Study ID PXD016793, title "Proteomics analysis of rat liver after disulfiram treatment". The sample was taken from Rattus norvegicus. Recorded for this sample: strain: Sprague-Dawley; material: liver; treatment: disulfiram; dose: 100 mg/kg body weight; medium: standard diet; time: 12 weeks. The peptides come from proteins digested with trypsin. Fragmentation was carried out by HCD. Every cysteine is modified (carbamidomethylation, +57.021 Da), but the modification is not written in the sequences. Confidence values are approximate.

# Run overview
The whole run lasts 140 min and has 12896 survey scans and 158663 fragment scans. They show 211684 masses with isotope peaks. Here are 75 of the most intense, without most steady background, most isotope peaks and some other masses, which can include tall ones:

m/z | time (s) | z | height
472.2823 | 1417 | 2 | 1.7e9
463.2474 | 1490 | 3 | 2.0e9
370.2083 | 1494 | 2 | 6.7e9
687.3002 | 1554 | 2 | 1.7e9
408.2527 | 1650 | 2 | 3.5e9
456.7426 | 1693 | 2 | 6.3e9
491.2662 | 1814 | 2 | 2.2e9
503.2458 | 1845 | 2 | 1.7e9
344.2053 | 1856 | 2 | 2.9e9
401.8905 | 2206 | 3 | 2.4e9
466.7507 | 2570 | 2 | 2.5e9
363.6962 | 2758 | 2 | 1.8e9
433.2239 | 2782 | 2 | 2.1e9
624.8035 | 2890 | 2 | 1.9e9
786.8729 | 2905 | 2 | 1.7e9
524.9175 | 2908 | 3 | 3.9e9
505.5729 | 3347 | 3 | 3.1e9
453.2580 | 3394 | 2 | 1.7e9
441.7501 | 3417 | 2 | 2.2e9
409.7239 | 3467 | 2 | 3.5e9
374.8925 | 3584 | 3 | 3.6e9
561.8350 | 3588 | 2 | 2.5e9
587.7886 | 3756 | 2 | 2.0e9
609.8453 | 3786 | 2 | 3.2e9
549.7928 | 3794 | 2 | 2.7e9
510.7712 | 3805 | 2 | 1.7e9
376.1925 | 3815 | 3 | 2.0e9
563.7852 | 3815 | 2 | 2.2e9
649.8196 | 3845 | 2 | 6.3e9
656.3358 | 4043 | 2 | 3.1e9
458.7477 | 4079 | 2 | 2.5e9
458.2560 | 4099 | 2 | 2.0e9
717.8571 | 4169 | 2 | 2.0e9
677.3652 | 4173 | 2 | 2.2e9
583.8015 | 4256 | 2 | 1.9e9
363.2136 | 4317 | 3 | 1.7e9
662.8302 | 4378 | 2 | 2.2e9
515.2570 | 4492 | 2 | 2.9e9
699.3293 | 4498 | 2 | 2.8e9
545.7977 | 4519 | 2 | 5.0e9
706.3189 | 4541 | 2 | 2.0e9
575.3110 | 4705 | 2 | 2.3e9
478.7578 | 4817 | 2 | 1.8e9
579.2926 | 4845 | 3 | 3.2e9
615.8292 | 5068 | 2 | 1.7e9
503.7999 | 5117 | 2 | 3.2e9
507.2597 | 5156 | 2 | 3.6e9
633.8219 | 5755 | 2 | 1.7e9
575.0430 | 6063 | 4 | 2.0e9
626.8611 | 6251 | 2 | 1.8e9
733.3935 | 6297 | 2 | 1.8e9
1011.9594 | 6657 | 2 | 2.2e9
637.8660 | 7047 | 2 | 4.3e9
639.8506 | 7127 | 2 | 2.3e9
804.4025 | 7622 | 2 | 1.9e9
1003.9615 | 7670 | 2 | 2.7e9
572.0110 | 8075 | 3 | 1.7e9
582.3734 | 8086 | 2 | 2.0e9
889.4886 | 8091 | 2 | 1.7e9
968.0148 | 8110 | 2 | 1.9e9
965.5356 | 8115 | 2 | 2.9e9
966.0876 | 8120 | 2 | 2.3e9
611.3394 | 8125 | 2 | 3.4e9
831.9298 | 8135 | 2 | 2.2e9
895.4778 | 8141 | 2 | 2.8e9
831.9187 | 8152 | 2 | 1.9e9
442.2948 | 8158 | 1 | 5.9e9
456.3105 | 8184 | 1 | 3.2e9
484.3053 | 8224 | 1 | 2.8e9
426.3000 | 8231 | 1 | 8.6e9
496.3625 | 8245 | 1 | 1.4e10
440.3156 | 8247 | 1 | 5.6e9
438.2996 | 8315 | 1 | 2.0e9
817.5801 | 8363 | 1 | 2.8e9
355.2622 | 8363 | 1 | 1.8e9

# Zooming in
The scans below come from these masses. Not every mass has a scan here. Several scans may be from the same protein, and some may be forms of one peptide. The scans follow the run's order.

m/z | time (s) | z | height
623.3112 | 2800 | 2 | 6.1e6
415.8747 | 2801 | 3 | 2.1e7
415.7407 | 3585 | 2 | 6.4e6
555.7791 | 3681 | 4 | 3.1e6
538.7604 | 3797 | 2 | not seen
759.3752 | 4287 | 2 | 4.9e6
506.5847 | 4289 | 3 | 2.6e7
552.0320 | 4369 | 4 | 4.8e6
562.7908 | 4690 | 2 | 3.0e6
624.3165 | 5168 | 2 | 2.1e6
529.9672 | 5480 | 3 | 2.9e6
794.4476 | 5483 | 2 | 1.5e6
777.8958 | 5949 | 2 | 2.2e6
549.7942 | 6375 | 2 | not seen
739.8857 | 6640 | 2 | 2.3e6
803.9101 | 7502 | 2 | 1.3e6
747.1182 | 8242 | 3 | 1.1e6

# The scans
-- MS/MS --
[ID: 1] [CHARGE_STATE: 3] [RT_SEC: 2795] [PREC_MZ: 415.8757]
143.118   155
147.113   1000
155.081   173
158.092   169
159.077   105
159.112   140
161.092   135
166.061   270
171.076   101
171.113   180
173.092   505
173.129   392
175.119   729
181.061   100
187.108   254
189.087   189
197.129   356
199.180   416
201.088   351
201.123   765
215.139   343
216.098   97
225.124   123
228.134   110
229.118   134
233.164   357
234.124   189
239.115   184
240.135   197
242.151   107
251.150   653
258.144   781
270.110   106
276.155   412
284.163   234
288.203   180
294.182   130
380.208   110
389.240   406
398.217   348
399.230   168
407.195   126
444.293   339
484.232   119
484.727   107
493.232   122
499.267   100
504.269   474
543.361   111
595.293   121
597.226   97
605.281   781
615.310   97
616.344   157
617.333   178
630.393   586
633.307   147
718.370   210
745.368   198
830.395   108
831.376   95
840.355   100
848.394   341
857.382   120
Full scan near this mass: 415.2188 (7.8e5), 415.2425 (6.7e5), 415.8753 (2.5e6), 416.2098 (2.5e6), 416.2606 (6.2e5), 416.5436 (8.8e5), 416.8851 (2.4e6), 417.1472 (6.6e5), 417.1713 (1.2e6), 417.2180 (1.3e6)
What each peak is:
* 147.11 = y1
* 276.16 = y2
* 389.24 = y3
* 504.27 = y4
* 633.31 = y5
* 848.39 = y7
* 493.23 = y8²⁺
* 398.22 = b3
* 499.27 = b4
* 857.38 = b7
* 258.14 = y2-H2O
* 830.40 = y7-H2O
* 831.38 = y7-NH3
* 484.23 = y8-H2O²⁺
* 484.73 = y8-NH3²⁺
* 380.21 = b3-H2O
* 595.29 = b5-H2O
* 840.36 = b7-NH3
* 233.16 = a2
Proposed sequence: FIHTNEDLEK (high, 99%)

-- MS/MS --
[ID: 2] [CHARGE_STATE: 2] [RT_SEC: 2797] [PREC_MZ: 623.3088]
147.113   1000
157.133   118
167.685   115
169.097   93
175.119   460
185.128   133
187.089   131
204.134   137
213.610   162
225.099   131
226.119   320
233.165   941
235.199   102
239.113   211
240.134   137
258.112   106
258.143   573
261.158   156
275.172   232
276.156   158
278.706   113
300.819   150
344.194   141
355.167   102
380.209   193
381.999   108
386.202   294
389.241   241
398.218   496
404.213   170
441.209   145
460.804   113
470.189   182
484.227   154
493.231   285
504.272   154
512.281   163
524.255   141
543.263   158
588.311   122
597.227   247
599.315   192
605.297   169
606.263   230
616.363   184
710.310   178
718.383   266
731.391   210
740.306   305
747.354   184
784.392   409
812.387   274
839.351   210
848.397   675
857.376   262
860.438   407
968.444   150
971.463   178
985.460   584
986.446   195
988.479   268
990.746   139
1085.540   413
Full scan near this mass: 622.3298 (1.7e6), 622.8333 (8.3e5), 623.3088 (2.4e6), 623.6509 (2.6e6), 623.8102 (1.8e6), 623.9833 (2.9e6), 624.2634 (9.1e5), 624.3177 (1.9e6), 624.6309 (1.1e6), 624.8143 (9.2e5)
Same neutral mass as scan 1, in a different charge state and at about the same time. Shared peaks include scan 1's b3, b7, y1, y2, y3, y4, y7 and y8²⁺.
What each peak is:
* 147.11 = y1
* 276.16 = y2
* 389.24 = y3
* 504.27 = y4
* 747.35 = y6
* 848.40 = y7
* 985.46 = y8
* 493.23 = y8²⁺
* 261.16 = b2
* 398.22 = b3
* 857.38 = b7
* 258.14 = y2-H2O
* 968.44 = y8-NH3
* 484.23 = y8-H2O²⁺
* 380.21 = b3-H2O
* 233.17 = a2
* 239.11 = int(HT)
Proposed sequence: FIHTNEDLEK (high, 99%)

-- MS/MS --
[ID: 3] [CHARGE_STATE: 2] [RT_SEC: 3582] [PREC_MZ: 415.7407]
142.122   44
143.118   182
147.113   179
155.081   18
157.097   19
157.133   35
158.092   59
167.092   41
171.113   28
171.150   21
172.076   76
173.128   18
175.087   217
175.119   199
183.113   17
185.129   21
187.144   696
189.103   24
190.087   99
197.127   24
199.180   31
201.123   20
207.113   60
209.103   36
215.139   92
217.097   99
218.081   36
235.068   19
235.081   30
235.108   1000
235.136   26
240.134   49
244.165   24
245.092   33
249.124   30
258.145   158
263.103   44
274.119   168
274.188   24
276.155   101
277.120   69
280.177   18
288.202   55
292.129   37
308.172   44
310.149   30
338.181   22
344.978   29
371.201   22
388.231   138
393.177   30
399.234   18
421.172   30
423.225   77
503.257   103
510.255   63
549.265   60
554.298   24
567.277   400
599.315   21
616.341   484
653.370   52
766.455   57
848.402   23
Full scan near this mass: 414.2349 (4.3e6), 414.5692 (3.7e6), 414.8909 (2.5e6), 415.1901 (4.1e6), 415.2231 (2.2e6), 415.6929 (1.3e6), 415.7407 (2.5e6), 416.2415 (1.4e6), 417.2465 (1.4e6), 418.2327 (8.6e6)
What each peak is:
* 175.12 = y1
* 274.19 = y2
* 388.23 = y3
* 503.26 = y4
* 616.34 = y5
* 215.14 = b2
* 158.09 = y1-NH3
* 371.20 = y3-NH3
* 599.32 = y5-NH3
* 197.13 = b2-H2O
* 187.14 = a2
Proposed sequence: TILDNVR (high, 99%)

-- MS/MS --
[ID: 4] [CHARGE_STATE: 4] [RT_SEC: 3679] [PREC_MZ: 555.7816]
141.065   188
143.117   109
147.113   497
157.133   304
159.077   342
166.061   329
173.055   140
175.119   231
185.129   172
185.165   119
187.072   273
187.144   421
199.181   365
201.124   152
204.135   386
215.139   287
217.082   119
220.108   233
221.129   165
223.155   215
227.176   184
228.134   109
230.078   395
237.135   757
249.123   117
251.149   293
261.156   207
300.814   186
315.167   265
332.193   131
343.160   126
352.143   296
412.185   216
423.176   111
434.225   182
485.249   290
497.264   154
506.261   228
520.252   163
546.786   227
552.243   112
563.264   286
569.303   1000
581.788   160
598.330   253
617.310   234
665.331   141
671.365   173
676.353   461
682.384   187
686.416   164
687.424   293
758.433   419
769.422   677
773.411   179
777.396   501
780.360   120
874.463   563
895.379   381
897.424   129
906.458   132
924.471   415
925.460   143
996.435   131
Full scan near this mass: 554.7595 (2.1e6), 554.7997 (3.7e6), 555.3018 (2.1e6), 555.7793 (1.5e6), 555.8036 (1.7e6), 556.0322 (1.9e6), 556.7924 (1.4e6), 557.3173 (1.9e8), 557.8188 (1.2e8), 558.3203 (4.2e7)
What each peak is:
* 147.11 = y1
* 485.25 = y4
* 598.33 = y5
* 249.12 = y6³⁺
* 251.15 = b2
* 906.46 = b7
* 581.79 = b9²⁺
* 617.31 = b10²⁺
* 665.33 = b11-NH3²⁺
* 223.16 = a2
Proposed sequence: HLLYQNHQQALEM[Oxidation]ISNHK (fairly high, 90%)
Looks chimeric with: GEFTIETEGK, 2+, precursor 555.77. Ions: b2 187.07, y2 204.14, y4 434.23, y5 563.26, y6 676.35, y7 777.40, y8 924.47

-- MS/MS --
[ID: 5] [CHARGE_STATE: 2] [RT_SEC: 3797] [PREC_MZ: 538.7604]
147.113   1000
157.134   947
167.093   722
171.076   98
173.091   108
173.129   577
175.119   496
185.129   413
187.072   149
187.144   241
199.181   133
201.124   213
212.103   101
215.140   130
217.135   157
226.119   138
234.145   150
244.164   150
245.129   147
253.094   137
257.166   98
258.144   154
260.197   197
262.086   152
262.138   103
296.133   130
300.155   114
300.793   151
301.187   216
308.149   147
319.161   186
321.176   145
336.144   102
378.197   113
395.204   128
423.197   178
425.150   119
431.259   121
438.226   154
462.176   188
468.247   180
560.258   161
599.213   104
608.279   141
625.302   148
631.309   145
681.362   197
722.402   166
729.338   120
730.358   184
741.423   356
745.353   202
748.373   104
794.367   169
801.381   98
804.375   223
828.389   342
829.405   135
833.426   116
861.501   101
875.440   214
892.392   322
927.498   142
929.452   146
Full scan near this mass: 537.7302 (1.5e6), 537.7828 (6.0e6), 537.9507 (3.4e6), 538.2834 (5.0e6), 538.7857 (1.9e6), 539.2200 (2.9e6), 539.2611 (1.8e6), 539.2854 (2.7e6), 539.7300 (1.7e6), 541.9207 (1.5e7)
What each peak is:
* 147.11 = y1
* 234.15 = y2
* 321.18 = y3
* 468.25 = y4
* 631.31 = y5
* 745.35 = y6
* 892.39 = y7
* 185.13 = b2
* 828.39 = y7-CH4SO
* 157.13 = a2
* 425.15 = int(M[Oxidation]NY)
Proposed sequence: AIM[Oxidation]NYFSSK (high, 99%)

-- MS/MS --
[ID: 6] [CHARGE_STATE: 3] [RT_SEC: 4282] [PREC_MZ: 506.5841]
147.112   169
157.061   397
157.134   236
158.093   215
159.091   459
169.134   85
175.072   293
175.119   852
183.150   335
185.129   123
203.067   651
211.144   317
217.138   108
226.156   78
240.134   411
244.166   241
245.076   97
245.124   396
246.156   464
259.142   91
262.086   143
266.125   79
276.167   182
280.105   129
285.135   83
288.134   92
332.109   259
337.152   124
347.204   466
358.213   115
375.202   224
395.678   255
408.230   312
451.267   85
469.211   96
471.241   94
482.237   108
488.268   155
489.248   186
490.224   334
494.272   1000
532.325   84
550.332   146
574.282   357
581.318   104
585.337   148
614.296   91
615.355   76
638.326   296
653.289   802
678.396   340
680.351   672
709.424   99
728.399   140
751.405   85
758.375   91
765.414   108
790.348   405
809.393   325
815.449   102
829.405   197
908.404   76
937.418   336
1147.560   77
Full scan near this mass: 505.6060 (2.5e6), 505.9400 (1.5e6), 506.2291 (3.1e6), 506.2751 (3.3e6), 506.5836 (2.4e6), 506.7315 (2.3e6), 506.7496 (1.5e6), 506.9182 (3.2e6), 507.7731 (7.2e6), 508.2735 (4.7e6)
What each peak is:
* 175.12 = y1
* 246.16 = y2
* 375.20 = y3
* 490.22 = y4
* 653.29 = y5
* 790.35 = y6
* 395.68 = y6²⁺
* 937.42 = y7
* 469.21 = y7²⁺
* 1147.56 = y9
* 574.28 = y9²⁺
* 638.33 = y10²⁺
* 728.40 = b6
* 158.09 = y1-NH3
* 358.21 = int(PLF)
Proposed sequence: [Acetyl]-AEKPLFHYDEAR (high, 99%)

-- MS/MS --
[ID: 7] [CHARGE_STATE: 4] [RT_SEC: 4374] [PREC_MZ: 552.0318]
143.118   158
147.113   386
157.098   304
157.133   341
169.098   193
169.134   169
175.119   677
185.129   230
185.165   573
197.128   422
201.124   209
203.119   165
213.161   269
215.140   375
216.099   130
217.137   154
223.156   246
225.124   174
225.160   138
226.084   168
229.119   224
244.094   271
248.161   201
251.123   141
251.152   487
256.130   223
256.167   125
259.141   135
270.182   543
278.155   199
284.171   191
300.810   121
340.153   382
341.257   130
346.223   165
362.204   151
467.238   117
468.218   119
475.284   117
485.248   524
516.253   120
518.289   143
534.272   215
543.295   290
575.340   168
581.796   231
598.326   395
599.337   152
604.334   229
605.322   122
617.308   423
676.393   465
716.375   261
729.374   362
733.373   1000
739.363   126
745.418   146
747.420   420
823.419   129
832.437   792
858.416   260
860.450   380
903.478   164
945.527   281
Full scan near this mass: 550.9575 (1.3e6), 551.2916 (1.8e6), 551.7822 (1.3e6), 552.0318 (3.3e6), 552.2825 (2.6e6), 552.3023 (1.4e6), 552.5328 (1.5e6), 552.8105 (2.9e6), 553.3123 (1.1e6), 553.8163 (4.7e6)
What each peak is:
* 147.11 = y1
* 284.17 = y2
* 485.25 = y4
* 598.33 = y5
* 729.37 = y6
* 858.42 = y7
* 251.15 = b2
* 581.80 = b9²⁺
* 617.31 = b10²⁺
* 860.45 = b14²⁺
* 467.24 = y4-H2O
* 468.22 = y4-NH3
* 346.22 = b3-H2O
* 223.16 = a2
Proposed sequence: HLLYQNHQQALEMISNHK with an M+1 precursor (high, 99%)

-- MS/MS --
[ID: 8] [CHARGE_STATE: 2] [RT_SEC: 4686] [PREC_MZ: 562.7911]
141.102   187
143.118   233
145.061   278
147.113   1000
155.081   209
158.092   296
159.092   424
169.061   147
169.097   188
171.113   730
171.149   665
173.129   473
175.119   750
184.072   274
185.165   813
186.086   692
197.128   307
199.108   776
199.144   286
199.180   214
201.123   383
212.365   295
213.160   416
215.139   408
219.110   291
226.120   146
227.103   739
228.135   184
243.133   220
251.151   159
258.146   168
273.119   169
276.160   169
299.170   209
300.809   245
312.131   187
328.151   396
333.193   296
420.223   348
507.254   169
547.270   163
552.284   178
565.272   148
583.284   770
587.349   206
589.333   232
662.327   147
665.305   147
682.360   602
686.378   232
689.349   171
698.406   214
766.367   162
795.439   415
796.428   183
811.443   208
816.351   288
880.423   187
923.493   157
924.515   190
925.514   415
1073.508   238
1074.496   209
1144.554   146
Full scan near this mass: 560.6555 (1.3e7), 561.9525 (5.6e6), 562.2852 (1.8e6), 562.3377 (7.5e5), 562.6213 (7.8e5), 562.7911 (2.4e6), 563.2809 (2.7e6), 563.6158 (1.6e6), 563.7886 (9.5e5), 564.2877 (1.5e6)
What each peak is:
* 147.11 = y1
* 333.19 = y2
* 420.22 = y3
* 583.28 = y4
* 682.36 = y5
* 795.44 = y6
* 923.49 = y7
* 145.06 = b2
* 565.27 = y4-H2O
* 184.07 = b3-H2O
* 312.13 = b4-H2O
* 273.12 = int(SGQ)
* 299.17 = int(GQL)
* 159.09 = immonium W
Proposed sequence: GSGQLVYSWK (high, 99%)

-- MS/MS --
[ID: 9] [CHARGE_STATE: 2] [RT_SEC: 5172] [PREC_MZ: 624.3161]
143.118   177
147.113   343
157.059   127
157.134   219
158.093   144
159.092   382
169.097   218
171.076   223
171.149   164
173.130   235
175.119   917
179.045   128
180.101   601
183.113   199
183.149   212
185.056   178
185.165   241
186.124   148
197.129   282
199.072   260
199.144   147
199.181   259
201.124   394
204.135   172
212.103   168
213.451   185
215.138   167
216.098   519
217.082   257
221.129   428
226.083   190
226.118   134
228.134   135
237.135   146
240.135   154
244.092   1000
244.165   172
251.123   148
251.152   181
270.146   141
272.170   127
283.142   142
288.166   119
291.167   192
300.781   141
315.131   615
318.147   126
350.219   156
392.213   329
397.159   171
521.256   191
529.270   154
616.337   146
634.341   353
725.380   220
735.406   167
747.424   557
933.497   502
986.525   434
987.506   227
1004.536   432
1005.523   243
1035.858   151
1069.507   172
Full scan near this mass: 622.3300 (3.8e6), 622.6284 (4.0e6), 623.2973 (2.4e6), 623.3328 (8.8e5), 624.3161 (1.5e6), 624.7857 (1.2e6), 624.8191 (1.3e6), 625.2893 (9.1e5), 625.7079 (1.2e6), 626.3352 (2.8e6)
What each peak is:
* 147.11 = y1
* 204.14 = y2
* 291.17 = y3
* 392.21 = y4
* 521.26 = y5
* 634.34 = y6
* 747.42 = y7
* 933.50 = y8
* 1004.54 = y9
* 244.09 = b2
* 315.13 = b3
* 186.12 = y2-H2O
* 616.34 = y6-H2O
* 986.53 = y9-H2O
* 987.51 = y9-NH3
* 226.08 = b2-H2O
* 216.10 = a2
* 159.09 = immonium W
Proposed sequence: NEAWILETSGK (high, 99%)

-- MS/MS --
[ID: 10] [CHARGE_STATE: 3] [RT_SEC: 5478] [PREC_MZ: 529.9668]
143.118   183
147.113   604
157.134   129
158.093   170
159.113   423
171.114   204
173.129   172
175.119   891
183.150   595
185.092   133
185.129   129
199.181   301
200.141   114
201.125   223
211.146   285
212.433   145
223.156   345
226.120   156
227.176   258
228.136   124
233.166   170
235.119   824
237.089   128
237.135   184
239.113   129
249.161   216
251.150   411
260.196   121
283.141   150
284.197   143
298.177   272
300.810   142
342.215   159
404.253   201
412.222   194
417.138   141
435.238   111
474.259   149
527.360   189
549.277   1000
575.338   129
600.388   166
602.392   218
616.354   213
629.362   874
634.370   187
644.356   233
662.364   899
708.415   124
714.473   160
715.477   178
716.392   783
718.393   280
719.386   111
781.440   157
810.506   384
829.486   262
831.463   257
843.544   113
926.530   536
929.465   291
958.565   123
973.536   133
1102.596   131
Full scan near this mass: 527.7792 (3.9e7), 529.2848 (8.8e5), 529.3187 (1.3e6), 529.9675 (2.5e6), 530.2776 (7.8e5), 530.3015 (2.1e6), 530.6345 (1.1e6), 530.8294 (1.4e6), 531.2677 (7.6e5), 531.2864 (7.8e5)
What each peak is:
* 147.11 = y1
* 404.25 = y4
* 629.36 = y6
* 716.39 = y7
* 829.49 = y8
* 926.53 = y9
* 235.12 = b2
* 435.24 = b4
* 549.28 = b5
* 662.36 = b6
* 644.36 = b6-H2O
* 634.37 = a6
* 283.14 = int(PQG)
* 298.18 = int(PSL)
* 412.22 = int(PSLN)
Proposed sequence: HPSLNIPLSPQGTVK (high, 99%)

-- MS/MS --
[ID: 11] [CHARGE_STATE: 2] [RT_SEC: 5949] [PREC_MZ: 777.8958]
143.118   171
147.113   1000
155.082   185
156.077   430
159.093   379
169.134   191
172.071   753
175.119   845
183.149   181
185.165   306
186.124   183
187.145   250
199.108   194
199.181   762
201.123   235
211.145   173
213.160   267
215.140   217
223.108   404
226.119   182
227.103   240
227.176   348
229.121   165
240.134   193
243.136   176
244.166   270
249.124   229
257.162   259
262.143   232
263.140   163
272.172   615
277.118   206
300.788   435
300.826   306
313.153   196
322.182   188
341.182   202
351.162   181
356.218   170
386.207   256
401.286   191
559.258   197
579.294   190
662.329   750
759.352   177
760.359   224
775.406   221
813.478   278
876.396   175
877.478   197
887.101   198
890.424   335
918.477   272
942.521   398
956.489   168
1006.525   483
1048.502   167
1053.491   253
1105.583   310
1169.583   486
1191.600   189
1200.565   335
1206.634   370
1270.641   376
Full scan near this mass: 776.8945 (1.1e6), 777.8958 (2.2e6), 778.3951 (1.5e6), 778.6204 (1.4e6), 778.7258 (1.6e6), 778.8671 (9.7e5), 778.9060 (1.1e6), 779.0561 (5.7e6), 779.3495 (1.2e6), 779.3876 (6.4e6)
What each peak is:
* 175.12 = y1
* 401.29 = y3
* 877.48 = y7
* 1006.53 = y8
* 1169.58 = y9
* 1270.64 = y10
* 172.07 = b2
* 386.21 = b4
* 813.48 = y7-CH4SO
* 942.52 = y8-CH4SO
* 1105.58 = y9-CH4SO
* 1206.63 = y10-CH4SO
* 257.16 = a3
Proposed sequence: GNITYETM[Oxidation]VEILR (high, 99%)

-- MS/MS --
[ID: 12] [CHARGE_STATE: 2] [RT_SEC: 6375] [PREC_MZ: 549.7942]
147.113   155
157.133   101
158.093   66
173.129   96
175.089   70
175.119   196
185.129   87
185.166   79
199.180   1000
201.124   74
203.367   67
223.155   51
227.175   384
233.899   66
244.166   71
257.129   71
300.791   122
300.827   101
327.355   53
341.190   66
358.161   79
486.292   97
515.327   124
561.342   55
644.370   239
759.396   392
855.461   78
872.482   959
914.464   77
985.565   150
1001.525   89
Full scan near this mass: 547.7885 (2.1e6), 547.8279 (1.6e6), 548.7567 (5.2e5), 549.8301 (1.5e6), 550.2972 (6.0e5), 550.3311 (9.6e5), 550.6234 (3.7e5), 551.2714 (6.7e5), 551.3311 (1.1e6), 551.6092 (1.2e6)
What each peak is: no assignments
Proposed sequence: no peptide assigned
Seems to contain ions of: IILDELVQR, 2+, precursor 549.83. Ions: y1 175.12, b2 227.18, y4 515.33, y5 644.37, y6 759.40, y7 872.48, y8 985.57

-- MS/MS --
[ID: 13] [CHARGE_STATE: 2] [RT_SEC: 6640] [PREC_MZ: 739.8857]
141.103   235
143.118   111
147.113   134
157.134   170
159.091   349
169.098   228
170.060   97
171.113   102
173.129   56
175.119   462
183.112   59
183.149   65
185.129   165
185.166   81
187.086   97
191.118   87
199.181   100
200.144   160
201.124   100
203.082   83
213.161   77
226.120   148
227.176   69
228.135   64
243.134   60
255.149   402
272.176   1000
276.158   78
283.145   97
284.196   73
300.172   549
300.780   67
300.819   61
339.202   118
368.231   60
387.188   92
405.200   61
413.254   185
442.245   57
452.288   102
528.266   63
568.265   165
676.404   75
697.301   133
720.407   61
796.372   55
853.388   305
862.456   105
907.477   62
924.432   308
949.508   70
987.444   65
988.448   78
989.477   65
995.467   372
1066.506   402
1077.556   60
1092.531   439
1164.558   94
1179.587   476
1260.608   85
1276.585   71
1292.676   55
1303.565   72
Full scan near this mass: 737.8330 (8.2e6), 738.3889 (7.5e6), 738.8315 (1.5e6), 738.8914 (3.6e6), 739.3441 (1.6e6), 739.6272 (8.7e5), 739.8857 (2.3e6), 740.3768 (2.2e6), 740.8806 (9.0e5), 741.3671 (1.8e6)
What each peak is:
* 147.11 = y1
* 276.16 = y2
* 405.20 = y3
* 568.27 = y4
* 697.30 = y5
* 796.37 = y6
* 853.39 = y7
* 924.43 = y8
* 995.47 = y9
* 1066.51 = y10
* 1179.59 = y11
* 1292.68 = y12
* 300.17 = b2
* 413.25 = b3
* 387.19 = y3-H2O
* 272.18 = a2
* 157.13 = int(LA-CO)
* 185.13 = int(LA)
* 199.18 = int(LL-CO)
* 227.18 = int(LL)
* 228.14 = int(AGV)
* 159.09 = immonium W
Proposed sequence: WLLAAAGVEYEEK (fairly high, 90%)

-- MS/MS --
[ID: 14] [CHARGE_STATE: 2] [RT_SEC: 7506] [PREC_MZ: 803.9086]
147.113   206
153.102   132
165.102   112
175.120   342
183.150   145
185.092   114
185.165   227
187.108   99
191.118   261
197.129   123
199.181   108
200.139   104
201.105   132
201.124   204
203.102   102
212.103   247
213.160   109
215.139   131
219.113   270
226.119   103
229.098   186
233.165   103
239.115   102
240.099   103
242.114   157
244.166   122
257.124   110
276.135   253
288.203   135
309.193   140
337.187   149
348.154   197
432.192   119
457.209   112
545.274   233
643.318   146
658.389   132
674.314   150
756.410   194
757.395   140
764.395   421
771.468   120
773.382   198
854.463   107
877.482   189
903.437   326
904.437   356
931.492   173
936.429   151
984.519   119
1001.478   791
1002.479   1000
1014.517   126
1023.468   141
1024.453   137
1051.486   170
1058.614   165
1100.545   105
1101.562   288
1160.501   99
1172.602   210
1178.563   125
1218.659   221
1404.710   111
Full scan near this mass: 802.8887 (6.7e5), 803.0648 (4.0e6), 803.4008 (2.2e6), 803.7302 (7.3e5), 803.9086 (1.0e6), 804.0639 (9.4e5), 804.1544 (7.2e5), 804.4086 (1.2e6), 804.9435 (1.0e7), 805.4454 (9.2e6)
What each peak is:
* 175.12 = y1
* 658.39 = y5
* 771.47 = y6
* 1058.61 = y9
* 1218.66 = y10
* 1404.71 = y12
* 203.10 = b2
* 185.09 = b2-H2O
* 242.11 = b3-H2O
Proposed sequence: TTGECSSLIQLLER (fairly high, 90%)

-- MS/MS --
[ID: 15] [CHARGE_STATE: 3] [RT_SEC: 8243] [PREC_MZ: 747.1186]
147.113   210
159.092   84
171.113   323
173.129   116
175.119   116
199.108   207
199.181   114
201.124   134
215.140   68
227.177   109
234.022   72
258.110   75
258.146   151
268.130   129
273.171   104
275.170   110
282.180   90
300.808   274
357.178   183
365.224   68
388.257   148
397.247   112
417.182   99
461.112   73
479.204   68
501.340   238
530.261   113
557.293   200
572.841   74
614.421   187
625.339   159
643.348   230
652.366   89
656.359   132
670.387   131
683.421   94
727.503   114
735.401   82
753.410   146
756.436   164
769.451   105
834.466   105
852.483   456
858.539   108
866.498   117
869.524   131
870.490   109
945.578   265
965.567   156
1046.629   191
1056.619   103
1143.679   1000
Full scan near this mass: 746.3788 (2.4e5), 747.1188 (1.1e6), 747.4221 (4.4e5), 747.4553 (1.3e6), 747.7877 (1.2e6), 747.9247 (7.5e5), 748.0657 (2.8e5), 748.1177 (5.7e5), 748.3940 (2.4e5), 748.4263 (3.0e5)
What each peak is:
* 147.11 = y1
* 275.17 = y2
* 388.26 = y3
* 501.34 = y4
* 614.42 = y5
* 727.50 = y6
* 858.54 = y7
* 945.58 = y8
* 1046.63 = y9
* 1143.68 = y10
* 201.12 = b2
* 557.29 = b5
* 656.36 = b6
* 769.45 = b7
* 870.49 = b8
* 258.15 = y2-NH3
* 282.18 = b3-H2O
* 852.48 = b8-H2O
* 965.57 = b9-H2O
* 173.13 = a2
* 171.11 = int(PT-CO)
* 199.11 = int(PT)
* 199.18 = int(LL-CO)
* 215.14 = int(LT)
* 227.18 = int(LL)
* 258.11 = int(QE)
* 357.18 = int(VQE)
* 417.18 = int(PTSM)
* 530.26 = int(PTSML)
* 643.35 = int(PTSMLL)
Proposed sequence: VTVQEVLTLLPTSMLLLLQK (high, 99%)

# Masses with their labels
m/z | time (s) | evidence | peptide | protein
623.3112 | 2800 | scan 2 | FIHTNEDLEK | Gsta6
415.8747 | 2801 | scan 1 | FIHTNEDLEK | Gsta6
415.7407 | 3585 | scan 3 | TILDNVR | Scrn3
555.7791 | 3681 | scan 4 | HLLYQNHQQALEM[Oxidation]ISNHK | Scrn3
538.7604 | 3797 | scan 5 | AIM[Oxidation]NYFSSK | Gsta6
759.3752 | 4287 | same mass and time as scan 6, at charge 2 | [Acetyl]-AEKPLFHYDEAR | Gsta6
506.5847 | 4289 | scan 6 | [Acetyl]-AEKPLFHYDEAR | Gsta6
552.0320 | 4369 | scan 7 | HLLYQNHQQALEMISNHK with an M+1 precursor | Scrn3
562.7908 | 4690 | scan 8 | GSGQLVYSWK | Tapbpl
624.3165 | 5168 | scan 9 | NEAWILETSGK | Scrn3
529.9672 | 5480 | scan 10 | HPSLNIPLSPQGTVK | Tapbpl
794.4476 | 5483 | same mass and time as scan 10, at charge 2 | HPSLNIPLSPQGTVK | Tapbpl
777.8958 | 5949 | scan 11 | GNITYETM[Oxidation]VEILR | Scrn3
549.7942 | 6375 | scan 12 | unknown | -
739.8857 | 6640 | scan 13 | WLLAAAGVEYEEK | Gsta6
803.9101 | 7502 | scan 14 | TTGECSSLIQLLER | Focad
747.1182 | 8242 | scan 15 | VTVQEVLTLLPTSMLLLLQK | Focad

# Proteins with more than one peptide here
- Scans 1, 2, 5, 6 and 13: 4 peptides of Glutathione S-transferase A6 (Gsta6, Q6AXY0). These scans cover residues 2-13, 21-43 and 70-78 of its 222 residues.
- Scans 3, 4, 7, 9 and 11: 4 peptides of Secernin 3 (Scrn3, A0A0G2K189). These scans cover residues 161-171, 250-262, 345-362 and 367-373 of its 418 residues.
- Scans 8 and 10: 2 peptides of Tapasin-related protein (Tapbpl, A6ILT2). These scans cover residues 173-187 and 234-243 of its 446 residues.
- Scans 14 and 15: 2 peptides of Focadhesin (Focad, F1LU27). These scans cover residues 282-295 and 1721-1740 of its 1798 residues.